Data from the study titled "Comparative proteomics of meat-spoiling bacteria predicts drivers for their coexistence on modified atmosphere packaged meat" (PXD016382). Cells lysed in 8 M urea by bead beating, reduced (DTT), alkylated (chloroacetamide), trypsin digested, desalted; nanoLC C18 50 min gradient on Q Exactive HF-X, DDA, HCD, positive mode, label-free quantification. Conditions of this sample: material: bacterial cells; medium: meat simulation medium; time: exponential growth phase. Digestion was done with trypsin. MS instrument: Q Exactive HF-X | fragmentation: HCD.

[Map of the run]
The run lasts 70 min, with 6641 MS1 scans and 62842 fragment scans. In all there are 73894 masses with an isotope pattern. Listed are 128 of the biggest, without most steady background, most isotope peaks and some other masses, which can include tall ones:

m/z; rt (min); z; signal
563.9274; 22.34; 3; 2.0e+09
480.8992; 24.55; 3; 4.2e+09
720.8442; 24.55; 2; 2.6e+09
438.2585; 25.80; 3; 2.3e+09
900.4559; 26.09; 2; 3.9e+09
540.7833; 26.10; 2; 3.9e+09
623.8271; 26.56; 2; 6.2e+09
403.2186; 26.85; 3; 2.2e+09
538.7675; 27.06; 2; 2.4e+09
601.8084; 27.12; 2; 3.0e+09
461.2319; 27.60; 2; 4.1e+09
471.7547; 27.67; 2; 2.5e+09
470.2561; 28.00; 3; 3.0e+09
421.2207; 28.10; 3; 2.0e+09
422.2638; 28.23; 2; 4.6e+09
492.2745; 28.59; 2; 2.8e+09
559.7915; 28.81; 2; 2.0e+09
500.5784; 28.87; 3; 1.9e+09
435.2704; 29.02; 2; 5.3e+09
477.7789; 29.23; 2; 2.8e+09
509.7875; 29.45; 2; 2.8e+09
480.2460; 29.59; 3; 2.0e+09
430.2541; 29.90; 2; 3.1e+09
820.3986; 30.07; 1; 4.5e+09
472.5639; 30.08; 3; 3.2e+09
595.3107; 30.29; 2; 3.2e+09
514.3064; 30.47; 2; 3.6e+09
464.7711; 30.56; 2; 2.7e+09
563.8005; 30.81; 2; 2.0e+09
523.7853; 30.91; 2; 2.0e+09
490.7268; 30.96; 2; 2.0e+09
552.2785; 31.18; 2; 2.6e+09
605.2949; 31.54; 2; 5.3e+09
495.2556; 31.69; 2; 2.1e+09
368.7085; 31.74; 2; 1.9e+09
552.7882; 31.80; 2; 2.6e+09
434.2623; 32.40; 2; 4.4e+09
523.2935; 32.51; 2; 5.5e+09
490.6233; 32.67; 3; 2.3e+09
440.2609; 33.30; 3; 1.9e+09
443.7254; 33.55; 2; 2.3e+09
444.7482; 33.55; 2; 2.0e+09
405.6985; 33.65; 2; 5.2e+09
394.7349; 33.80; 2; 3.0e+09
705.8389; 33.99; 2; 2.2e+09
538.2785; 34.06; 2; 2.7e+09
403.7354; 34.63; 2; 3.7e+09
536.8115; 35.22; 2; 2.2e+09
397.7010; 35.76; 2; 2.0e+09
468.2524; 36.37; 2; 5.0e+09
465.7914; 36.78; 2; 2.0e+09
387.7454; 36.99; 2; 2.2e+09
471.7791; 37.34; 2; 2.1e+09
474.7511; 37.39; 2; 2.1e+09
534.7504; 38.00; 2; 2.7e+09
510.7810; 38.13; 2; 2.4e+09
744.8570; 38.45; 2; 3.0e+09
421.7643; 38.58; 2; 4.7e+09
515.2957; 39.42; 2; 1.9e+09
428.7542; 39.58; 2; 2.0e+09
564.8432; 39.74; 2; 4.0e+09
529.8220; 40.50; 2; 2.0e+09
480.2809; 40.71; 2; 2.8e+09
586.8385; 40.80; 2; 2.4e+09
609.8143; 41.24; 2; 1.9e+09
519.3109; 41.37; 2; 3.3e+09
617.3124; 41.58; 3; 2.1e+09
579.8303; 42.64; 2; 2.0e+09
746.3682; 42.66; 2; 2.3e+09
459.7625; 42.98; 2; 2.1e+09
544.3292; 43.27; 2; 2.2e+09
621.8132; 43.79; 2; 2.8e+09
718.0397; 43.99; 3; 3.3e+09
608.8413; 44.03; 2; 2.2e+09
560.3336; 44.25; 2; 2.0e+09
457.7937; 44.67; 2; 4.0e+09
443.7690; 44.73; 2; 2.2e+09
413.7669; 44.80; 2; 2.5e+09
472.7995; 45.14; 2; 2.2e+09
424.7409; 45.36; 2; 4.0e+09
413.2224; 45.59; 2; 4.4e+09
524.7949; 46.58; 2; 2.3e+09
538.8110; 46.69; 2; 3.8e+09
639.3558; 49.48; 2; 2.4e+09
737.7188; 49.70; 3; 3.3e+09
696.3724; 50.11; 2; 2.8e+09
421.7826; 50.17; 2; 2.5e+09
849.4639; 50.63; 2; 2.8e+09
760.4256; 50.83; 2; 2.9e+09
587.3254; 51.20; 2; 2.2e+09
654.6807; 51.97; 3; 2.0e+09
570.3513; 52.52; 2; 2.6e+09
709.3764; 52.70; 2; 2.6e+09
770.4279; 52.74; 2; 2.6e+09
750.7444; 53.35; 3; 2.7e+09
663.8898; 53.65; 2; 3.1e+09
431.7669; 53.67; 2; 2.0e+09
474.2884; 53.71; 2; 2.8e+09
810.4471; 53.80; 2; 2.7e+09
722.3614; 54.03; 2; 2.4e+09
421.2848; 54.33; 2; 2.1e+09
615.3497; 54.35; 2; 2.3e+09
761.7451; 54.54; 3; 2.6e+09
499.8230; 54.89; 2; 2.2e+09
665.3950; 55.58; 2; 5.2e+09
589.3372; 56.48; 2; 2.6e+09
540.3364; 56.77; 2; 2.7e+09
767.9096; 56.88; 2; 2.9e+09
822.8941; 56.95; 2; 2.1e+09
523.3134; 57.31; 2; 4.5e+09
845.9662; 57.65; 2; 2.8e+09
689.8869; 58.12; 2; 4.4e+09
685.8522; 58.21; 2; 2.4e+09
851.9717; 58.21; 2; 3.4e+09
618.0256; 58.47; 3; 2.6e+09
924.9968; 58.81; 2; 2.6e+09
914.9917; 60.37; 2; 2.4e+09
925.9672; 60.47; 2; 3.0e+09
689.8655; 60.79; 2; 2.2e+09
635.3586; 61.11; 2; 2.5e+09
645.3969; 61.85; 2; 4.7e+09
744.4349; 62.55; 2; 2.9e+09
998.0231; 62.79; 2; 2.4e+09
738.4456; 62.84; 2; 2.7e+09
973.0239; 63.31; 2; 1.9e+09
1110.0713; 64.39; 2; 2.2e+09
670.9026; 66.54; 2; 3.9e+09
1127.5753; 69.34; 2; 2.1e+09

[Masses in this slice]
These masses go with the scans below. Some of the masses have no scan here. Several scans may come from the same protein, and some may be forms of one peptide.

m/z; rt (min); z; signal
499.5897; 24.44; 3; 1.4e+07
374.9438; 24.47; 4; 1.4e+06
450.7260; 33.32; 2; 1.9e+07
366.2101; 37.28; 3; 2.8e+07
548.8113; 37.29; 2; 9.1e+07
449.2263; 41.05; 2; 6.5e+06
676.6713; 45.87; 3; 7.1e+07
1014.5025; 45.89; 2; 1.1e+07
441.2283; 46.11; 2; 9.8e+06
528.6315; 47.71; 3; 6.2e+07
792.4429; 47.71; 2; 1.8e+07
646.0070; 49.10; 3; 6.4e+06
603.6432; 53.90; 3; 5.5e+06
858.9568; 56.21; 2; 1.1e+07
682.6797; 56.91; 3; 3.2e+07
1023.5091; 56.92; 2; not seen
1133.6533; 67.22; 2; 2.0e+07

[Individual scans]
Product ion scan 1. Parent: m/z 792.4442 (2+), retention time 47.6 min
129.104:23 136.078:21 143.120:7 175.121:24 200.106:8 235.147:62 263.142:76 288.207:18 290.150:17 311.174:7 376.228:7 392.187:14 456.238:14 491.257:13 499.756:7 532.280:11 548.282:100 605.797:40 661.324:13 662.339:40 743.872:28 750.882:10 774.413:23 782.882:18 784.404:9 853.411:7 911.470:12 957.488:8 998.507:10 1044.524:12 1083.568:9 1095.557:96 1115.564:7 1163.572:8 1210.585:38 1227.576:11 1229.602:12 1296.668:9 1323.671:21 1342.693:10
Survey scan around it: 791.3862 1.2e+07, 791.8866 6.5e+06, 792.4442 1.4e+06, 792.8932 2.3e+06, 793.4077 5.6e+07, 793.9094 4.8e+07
Ion assignments: y(1) at 175.121, y(2) at 288.207, y(8) at 957.488, y(9) at 1044.524, y(10) at 1115.564, y(11) at 1229.602, y(12) at 1342.693, b(12) at 1296.668
Top hit: KIINASGPWVDDLR
Confidence: 90%
Protein: Alpha-glycerophosphate oxidase (RAK27_15370, A0AAW9JXK7)
Probably mixed in: VYIDPSHLELEDR/2 at m/z 793.40, with b(2) at 263.142, y(2) at 290.150, b(3) at 376.228, b(4) at 491.257, y(4) at 532.280, y(5) at 661.324, y(6) at 774.413, y(7) at 911.470, y(8) at 998.507, y(9) at 1095.557, y(10) at 1210.585, y(11) at 1323.671

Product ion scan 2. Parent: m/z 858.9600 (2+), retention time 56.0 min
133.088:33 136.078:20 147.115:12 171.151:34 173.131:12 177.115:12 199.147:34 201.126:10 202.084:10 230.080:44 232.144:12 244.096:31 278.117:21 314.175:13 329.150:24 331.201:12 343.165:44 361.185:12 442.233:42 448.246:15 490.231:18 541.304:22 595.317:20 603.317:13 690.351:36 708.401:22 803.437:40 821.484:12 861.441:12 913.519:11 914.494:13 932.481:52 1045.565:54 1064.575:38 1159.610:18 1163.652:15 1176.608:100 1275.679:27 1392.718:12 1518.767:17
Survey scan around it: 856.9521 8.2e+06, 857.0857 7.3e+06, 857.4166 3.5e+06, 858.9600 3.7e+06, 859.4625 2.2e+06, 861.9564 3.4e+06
Ion assignments: y(2) at 232.144, y(3) at 361.185, y(4) at 490.231, y(5) at 603.317, y(6) at 690.351, y(7) at 803.437, y(8) at 932.481, y(9) at 1045.565, y(10) at 1176.608, y(11) at 1275.679, y(13) at 1518.767, b(2) at 199.147, b(3) at 314.175, b(4) at 442.233, b(5) at 541.304, a(2) at 171.151, internal LS-CO at 173.131, internal LS at 201.126, internal DQ at 244.096, internal VDQ at 343.165
Top hit: VVDQVMLELSIEEGR
Confidence: 99%
Protein: Alpha-glycerophosphate oxidase (RAK27_15370, A0AAW9JXK7)

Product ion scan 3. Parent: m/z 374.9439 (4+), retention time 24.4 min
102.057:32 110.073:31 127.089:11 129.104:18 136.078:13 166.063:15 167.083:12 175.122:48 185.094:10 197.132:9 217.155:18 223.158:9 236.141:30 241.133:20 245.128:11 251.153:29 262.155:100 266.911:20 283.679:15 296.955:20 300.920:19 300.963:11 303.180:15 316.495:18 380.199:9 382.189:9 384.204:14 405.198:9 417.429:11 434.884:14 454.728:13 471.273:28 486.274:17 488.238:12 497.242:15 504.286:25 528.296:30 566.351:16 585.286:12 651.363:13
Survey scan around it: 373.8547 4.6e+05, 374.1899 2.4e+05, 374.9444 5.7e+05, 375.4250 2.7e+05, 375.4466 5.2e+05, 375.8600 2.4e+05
Ion assignments: y(1) at 175.122, y(2) at 262.155, y(4) at 504.286, b(2) at 251.153, b(3) at 380.199, b(7) 2+ at 405.198, b(9) 2+ at 497.242, y(2)-NH3 at 245.128, y(4)-H2O at 486.274, b(9)-H2O 2+ at 488.238, a(2) at 223.158, internal PS-H2O at 167.083, internal PS at 185.094, imm E at 102.057, imm H at 110.073
Top hit: IHEEGKDPSEISR
Confidence: 99%
Protein: Alpha-glycerophosphate oxidase (RAK27_15370, A0AAW9JXK7)

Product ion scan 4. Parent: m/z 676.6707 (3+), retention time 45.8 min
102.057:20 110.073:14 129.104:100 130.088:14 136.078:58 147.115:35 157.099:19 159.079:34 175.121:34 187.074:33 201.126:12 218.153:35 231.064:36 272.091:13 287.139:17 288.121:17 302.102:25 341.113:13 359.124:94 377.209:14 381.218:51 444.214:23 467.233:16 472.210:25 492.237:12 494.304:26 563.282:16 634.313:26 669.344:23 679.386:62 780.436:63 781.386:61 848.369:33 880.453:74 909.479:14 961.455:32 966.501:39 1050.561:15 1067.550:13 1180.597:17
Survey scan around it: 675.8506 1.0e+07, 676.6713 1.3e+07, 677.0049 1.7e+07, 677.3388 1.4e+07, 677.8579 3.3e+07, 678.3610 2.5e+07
Ion assignments: y(1) at 147.115, y(2) at 218.153, y(3) at 381.218, y(4) at 494.304, y(6) at 679.386, y(7) at 780.436, y(8) at 909.479, y(9) at 966.501, y(10) at 1067.550, y(14) 2+ at 781.386, b(2) at 157.099, b(4) at 467.233, b(7) at 848.369, b(8) at 961.455, y(1)-NH3 at 130.088, y(2)-NH3 at 201.126, a(2) at 129.104, internal TG at 159.079, internal GE at 187.074, internal TGQ at 287.139, internal TGE at 288.121, imm E at 102.057, imm H at 110.073, imm Y at 136.078
Top hit: GVYFHDELTGETGQIYAK
Confidence: 99%
Protein: Alpha-glycerophosphate oxidase (RAK27_15370, A0AAW9JXK7)

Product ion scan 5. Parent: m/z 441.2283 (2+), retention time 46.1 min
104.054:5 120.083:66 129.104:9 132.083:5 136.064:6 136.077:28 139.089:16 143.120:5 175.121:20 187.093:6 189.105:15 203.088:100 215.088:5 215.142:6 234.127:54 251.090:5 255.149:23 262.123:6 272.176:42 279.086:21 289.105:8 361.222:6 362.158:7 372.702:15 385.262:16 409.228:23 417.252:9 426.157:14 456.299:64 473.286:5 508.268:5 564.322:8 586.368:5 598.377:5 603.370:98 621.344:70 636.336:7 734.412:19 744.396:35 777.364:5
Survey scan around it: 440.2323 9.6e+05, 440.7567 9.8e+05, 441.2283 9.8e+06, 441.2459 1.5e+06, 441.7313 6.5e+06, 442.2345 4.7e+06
Ion assignments: y(1) at 175.121, y(2) at 272.176, y(3) at 385.262, y(4) at 456.299, y(5) at 603.370, y(6) at 734.412, b(2) at 279.086, b(3) at 426.157, y(2)-NH3 at 255.149, b(2)-CH4SO at 215.088, b(3)-CH4SO at 362.158, a(2) at 251.090, p-CH4SO 2+ at 409.228, imm M at 104.054, imm F at 120.083
Top hit: M[Oxidation]MFAIPR
Confidence: 98%
Protein: Alpha-glycerophosphate oxidase (RAK27_15370, A0AAW9JXK7)

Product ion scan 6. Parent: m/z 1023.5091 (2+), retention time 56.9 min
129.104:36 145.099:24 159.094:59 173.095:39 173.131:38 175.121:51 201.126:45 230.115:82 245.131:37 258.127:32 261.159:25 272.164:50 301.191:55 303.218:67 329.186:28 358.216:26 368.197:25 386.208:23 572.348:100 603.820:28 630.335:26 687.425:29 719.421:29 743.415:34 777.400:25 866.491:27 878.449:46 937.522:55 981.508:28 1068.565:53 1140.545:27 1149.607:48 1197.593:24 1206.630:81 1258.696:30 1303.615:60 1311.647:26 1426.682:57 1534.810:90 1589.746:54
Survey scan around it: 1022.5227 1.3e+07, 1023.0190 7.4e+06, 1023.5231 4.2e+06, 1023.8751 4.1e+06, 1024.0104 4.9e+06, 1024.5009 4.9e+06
Ion assignments: y(1) at 175.121, y(2) at 303.218, y(6) at 777.400, y(7) at 878.449, y(9) at 1140.545, y(10) at 1303.615, b(2) at 245.131, b(3) at 358.216, b(6) at 630.335, b(7) at 743.415, internal ISNA at 386.208
Top hit: FPISNAIYFDTPFDDKR
Confidence: 90%
Protein: Alpha-glycerophosphate oxidase (RAK27_15370, A0AAW9JXK7)
Probably mixed in: TVAWYDNEMSYTAQLVR/2 at m/z 1024.00, with b(2) at 201.126, b(3) at 272.164, y(6) at 687.425, y(8) at 937.522, y(9) at 1068.565, y(11) at 1311.647, y(12) at 1426.682, y(13) at 1589.746

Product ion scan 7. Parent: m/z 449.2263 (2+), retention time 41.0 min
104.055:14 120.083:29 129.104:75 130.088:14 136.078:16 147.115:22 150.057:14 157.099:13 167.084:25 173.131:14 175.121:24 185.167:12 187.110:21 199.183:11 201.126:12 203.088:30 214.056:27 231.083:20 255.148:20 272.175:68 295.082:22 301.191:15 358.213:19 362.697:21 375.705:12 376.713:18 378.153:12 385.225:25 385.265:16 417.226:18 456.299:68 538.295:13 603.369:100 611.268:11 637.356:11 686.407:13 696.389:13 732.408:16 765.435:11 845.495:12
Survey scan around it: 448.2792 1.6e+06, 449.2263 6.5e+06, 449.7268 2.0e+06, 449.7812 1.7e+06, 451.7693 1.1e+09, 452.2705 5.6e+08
Against scan 5, this peptide measures about 16.00 Da heavier. Shared peaks include scan 5's y(1), y(2), y(3), y(4) and y(5). Shifted by that mass: that scan's b(2) to 295.082.
Ion assignments: y(1) at 175.121, y(2) at 272.175, y(3) at 385.265, y(4) at 456.299, y(5) at 603.369, y(6) 2+ at 375.705, b(2) at 295.082, y(2)-NH3 at 255.148, y(6)-CH4SO at 686.407, b(2)-CH4SO at 231.083, b(3)-CH4SO at 378.153, p-CH4SO 2+ at 417.226, imm M at 104.055, imm F at 120.083
Top hit: M[Oxidation]M[Oxidation]FAIPR
Confidence: 99%
Protein: Alpha-glycerophosphate oxidase (RAK27_15370, A0AAW9JXK7)

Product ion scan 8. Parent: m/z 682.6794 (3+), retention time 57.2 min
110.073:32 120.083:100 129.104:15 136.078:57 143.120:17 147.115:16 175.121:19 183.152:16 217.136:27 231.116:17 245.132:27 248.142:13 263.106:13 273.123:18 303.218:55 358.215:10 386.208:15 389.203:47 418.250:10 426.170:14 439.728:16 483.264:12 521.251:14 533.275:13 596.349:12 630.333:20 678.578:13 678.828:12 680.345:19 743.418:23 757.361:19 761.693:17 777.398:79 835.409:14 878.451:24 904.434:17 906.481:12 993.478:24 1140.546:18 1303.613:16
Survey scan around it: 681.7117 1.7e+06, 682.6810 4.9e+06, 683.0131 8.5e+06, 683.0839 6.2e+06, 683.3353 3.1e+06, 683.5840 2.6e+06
Same neutral mass as scan 6, in a different charge state and at about the same time. Shared peaks include that scan's b(6), b(7), y(1), y(2), y(6), y(7), y(9) and y(10).
Ion assignments: y(1) at 175.121, y(2) at 303.218, y(3) at 418.250, y(4) at 533.275, y(5) at 680.345, y(6) at 777.398, y(6) 2+ at 389.203, y(7) at 878.451, y(7) 2+ at 439.728, y(8) at 993.478, y(9) at 1140.546, y(10) at 1303.613, b(2) at 245.132, b(3) at 358.215, b(6) at 630.333, b(7) at 743.418, b(8) at 906.481, a(2) at 217.136, internal FD at 263.106, internal SNA at 273.123, internal ISNA at 386.208, internal YFD at 426.170, internal PISNA at 483.264, internal PISNAI at 596.349, imm F at 120.083, imm Y at 136.078
Top hit: FPISNAIYFDTPFDDKR
Confidence: 99%
Protein: Alpha-glycerophosphate oxidase (RAK27_15370, A0AAW9JXK7)

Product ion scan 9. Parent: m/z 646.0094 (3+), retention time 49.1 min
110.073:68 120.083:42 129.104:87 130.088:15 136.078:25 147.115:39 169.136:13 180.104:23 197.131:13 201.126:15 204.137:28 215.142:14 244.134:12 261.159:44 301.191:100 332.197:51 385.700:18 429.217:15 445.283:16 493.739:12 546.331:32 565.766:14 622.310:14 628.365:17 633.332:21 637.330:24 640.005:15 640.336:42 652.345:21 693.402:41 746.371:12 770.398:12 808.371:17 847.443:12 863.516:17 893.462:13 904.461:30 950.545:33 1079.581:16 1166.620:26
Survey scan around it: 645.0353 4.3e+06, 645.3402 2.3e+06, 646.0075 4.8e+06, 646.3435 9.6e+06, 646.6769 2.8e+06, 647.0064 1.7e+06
Ion assignments: y(1) at 147.115, y(2) at 204.137, y(3) at 261.159, y(4) at 332.197, y(5) at 445.283, y(6) at 546.331, y(7) at 693.402, y(9) at 863.516, y(10) at 950.545, y(11) at 1079.581, y(12) at 1166.620, y(13) 2+ at 652.345, y(17) 2+ at 904.461, b(2) at 244.134, b(5) at 633.332, b(6) at 770.398, b(6) 2+ at 385.700, b(7) 2+ at 429.217, b(8) 2+ at 493.739, b(10) 2+ at 565.766, b(11) 2+ at 622.310, b(13) 2+ at 746.371, y(1)-H2O at 129.104, y(1)-NH3 at 130.088, p-H2O 3+ at 640.005, p-NH3 3+ at 640.336, internal TI-H2O at 197.131, internal TI at 215.142, imm H at 110.073, imm F at 120.083
Top hit: KDEIFHSESGLFTIAGGK
Confidence: 99%
Protein: Alpha-glycerophosphate oxidase (RAK27_15370, A0AAW9JXK7)

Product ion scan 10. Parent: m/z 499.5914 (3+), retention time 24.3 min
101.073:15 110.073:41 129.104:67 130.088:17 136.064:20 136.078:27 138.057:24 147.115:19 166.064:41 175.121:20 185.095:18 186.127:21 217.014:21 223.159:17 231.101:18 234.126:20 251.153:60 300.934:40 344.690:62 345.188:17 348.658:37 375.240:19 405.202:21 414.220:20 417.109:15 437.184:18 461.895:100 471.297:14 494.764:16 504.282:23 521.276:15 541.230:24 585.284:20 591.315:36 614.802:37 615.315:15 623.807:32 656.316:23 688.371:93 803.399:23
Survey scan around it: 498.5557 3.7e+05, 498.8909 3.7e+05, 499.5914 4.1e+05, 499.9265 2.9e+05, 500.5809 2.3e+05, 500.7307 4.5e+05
The same neutral mass as scan 3, at another charge and at about the same time. The peaks in common include scan 3's b(2), b(7) 2+, y(1) and y(4).
Ion assignments: y(1) at 175.121, y(3) at 375.240, y(4) at 504.282, y(5) at 591.315, y(6) at 688.371, y(6) 2+ at 344.690, y(7) at 803.399, y(9) 2+ at 494.764, y(11) 2+ at 623.807, y(12) 3+ at 461.895, b(2) at 251.153, b(7) 2+ at 405.202, y(11)-H2O 2+ at 614.802, a(2) at 223.159, internal PS at 185.095, internal GK at 186.127, imm H at 110.073
Top hit: IHEEGKDPSEISR
Confidence: 99%
Protein: Alpha-glycerophosphate oxidase (RAK27_15370, A0AAW9JXK7)

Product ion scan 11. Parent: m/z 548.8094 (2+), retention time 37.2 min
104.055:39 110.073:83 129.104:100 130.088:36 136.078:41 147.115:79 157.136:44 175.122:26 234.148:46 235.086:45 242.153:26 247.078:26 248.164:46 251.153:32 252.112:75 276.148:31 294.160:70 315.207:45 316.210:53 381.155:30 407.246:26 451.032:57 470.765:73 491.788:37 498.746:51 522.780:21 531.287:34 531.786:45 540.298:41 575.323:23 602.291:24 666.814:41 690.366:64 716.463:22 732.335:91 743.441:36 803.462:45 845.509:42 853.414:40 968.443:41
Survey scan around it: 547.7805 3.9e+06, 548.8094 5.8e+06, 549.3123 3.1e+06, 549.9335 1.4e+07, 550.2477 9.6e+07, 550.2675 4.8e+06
Ion assignments: y(1) at 147.115, y(2) at 234.148, y(7) at 803.462, y(8) 2+ at 470.765, b(3) at 294.160, b(4) at 407.246, y(1)-NH3 at 130.088, b(3)-H2O at 276.148, a(2) at 129.104, p-NH3 2+ at 540.298, imm H at 110.073
Top hit: GVHLVIDESK
Confidence: 95%
Protein: Alpha-glycerophosphate oxidase (RAK27_15370, A0AAW9JXK7)

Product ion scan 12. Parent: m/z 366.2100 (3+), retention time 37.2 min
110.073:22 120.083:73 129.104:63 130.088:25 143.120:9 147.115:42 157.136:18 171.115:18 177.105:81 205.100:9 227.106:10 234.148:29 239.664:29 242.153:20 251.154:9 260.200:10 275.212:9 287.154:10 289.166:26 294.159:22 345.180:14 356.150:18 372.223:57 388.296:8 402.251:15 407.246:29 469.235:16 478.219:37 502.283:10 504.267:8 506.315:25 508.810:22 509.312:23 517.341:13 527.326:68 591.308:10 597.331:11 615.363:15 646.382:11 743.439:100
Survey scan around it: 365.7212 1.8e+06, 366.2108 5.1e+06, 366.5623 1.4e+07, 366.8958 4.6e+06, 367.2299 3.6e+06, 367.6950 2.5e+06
The same neutral mass as scan 11, at another charge and at about the same time. Shared peaks include that scan's b(3), b(4), y(1) and y(2).
Ion assignments: y(1) at 147.115, y(2) at 234.148, y(4) at 478.219, y(5) at 591.308, b(3) at 294.159, b(4) at 407.246, b(5) at 506.315, y(1)-NH3 at 130.088, y(3)-H2O at 345.180, y(5)-H2O 2+ at 287.154, a(2) at 129.104, imm H at 110.073
Top hit: GVHLVIDESK
Confidence: 99%
Protein: Alpha-glycerophosphate oxidase (RAK27_15370, A0AAW9JXK7)

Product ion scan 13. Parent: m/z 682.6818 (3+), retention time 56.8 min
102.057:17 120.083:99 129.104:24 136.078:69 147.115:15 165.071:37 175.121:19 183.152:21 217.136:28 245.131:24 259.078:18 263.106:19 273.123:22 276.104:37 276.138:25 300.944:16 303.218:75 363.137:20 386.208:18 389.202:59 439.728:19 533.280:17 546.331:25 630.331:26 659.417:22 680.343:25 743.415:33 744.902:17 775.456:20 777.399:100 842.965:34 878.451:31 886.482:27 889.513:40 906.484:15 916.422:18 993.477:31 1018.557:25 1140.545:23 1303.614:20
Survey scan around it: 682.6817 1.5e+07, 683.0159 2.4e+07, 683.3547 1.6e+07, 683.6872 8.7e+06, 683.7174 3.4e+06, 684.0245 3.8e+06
Same precursor as scan 8 and at about the same time. The peaks in common include scan 8's y(5), y(6), y(6) 2+, y(7), y(7) 2+, y(8), y(9) and y(10).
Ion assignments: y(1) at 175.121, y(2) at 303.218, y(5) at 680.343, y(6) at 777.399, y(6) 2+ at 389.202, y(7) at 878.451, y(7) 2+ at 439.728, y(8) at 993.477, y(9) at 1140.545, y(10) at 1303.614, b(2) at 245.131, b(6) at 630.331, b(7) at 743.415, b(8) at 906.484, a(2) at 217.136, internal FD at 263.106, internal SNA at 273.123, internal ISNA at 386.208, imm F at 120.083, imm Y at 136.078
Top hit: FPISNAIYFDTPFDDKR
Confidence: 99%
Protein: Alpha-glycerophosphate oxidase (RAK27_15370, A0AAW9JXK7)
Probably mixed in: M[Oxidation]QSPVLDELETEIGDKVK/3 at m/z 683.02, with y(1) at 147.115, b(2) at 276.104, b(3) at 363.137, y(5) at 546.331, y(6) at 659.417, y(8) at 889.513, b(8) at 916.422, y(9) at 1018.557

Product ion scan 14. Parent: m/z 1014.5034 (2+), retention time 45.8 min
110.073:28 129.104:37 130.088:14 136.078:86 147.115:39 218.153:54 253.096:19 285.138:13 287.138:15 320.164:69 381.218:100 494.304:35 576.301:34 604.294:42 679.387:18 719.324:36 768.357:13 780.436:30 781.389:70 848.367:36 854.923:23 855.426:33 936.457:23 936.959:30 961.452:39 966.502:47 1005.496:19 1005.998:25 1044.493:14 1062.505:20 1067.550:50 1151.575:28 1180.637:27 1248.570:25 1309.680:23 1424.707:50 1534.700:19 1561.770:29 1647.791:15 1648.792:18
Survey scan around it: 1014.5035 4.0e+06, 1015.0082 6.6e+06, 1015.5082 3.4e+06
The same neutral mass as scan 4, at another charge and at about the same time. Shared peaks include that scan's y(2), y(3), y(4), y(6), y(7), y(9), y(10) and y(14) 2+.
Ion assignments: y(1) at 147.115, y(2) at 218.153, y(3) at 381.218, y(4) at 494.304, y(6) at 679.387, y(7) at 780.436, y(9) at 966.502, y(10) at 1067.550, y(11) at 1180.637, y(12) at 1309.680, y(13) at 1424.707, y(14) at 1561.770, y(14) 2+ at 781.389, y(15) 2+ at 854.923, y(16) 2+ at 936.457, b(3) at 320.164, b(5) at 604.294, b(6) at 719.324, b(7) at 848.367, b(8) at 961.452, b(9) at 1062.505, b(11) at 1248.570, b(14) at 1534.700, b(15) at 1647.791, y(1)-NH3 at 130.088, b(9)-H2O at 1044.493, a(2) at 129.104, a(5) at 576.301, p-H2O 2+ at 1005.496, p-NH3 2+ at 1005.998, internal HD at 253.096, internal FH at 285.138, internal TGQ at 287.138, imm H at 110.073, imm Y at 136.078, y(15) 2+ 13C at 855.426, y(16) 2+ 13C at 936.959, b(15) 13C at 1648.792
Top hit: GVYFHDELTGETGQIYAK
Confidence: 99%
Protein: Alpha-glycerophosphate oxidase (RAK27_15370, A0AAW9JXK7)

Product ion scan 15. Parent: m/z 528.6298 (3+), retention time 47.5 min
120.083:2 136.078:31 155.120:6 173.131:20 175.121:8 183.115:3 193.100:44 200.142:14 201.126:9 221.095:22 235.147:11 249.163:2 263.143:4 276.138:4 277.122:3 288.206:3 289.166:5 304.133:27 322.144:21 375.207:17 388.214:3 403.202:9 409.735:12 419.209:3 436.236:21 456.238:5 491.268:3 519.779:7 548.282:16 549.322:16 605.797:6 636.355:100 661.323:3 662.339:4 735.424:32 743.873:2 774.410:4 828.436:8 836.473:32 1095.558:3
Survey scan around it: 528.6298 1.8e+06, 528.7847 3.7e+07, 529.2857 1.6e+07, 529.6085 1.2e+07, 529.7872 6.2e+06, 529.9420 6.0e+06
Ion assignments: y(1) at 175.121, y(2) at 288.206
Top hit: KIINASGPWVDDLR
Confidence: 60%
Protein: Alpha-glycerophosphate oxidase (RAK27_15370, A0AAW9JXK7), if the peptide is right

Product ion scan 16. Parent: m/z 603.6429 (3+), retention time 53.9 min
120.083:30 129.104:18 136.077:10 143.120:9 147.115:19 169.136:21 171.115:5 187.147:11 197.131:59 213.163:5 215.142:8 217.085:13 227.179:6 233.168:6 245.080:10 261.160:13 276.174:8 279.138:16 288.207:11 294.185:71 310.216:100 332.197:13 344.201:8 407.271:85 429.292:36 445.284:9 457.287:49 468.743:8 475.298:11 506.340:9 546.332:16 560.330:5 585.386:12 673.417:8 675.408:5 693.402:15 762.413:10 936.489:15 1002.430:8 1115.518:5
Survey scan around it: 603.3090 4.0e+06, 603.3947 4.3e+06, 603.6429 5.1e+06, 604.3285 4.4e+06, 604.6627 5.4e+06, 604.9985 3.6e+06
Ion assignments: y(1) at 147.115, y(3) at 261.160, y(4) at 332.197, y(5) at 445.284, y(6) at 546.332, y(7) at 693.402, b(2) at 245.080, b(9) at 1002.430, b(10) at 1115.518, y(1)-H2O at 129.104, a(2) at 217.085, imm F at 120.083
Top hit: DEIFHSESGLFTIAGGK picked at isotope +1
Confidence: 99%
Protein: Alpha-glycerophosphate oxidase (RAK27_15370, A0AAW9JXK7)

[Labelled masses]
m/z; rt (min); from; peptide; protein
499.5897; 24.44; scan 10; IHEEGKDPSEISR; Alpha-glycerophosphate oxidase (A0AAW9JXK7)
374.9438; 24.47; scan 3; IHEEGKDPSEISR; Alpha-glycerophosphate oxidase (A0AAW9JXK7)
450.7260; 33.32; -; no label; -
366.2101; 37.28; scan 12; GVHLVIDESK; Alpha-glycerophosphate oxidase (A0AAW9JXK7)
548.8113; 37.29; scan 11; GVHLVIDESK; Alpha-glycerophosphate oxidase (A0AAW9JXK7)
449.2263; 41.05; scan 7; M[Oxidation]M[Oxidation]FAIPR; Alpha-glycerophosphate oxidase (A0AAW9JXK7)
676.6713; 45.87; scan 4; GVYFHDELTGETGQIYAK; Alpha-glycerophosphate oxidase (A0AAW9JXK7)
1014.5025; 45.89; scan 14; GVYFHDELTGETGQIYAK; Alpha-glycerophosphate oxidase (A0AAW9JXK7)
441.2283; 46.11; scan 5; M[Oxidation]MFAIPR; Alpha-glycerophosphate oxidase (A0AAW9JXK7)
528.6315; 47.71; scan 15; KIINASGPWVDDLR (uncertain); Alpha-glycerophosphate oxidase (A0AAW9JXK7), if the peptide is right
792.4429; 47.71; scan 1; KIINASGPWVDDLR; Alpha-glycerophosphate oxidase (A0AAW9JXK7)
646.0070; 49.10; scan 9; KDEIFHSESGLFTIAGGK; Alpha-glycerophosphate oxidase (A0AAW9JXK7)
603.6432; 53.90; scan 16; DEIFHSESGLFTIAGGK picked at isotope +1; Alpha-glycerophosphate oxidase (A0AAW9JXK7)
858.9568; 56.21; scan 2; VVDQVMLELSIEEGR; Alpha-glycerophosphate oxidase (A0AAW9JXK7)
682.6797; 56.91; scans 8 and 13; FPISNAIYFDTPFDDKR; Alpha-glycerophosphate oxidase (A0AAW9JXK7)
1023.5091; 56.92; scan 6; FPISNAIYFDTPFDDKR; Alpha-glycerophosphate oxidase (A0AAW9JXK7)
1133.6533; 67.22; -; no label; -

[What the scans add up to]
- Scans 1, 2, 3, 4, 5, 6, 7, 8, 9, 10, 11, 12, 13, 14 and 16: 9 peptides of Alpha-glycerophosphate oxidase (RAK27_15370, A0AAW9JXK7). These scans cover residues 208-239, 255-288, 347-377 and 388-402 of its 550 residues. Scan 15 may belong here too.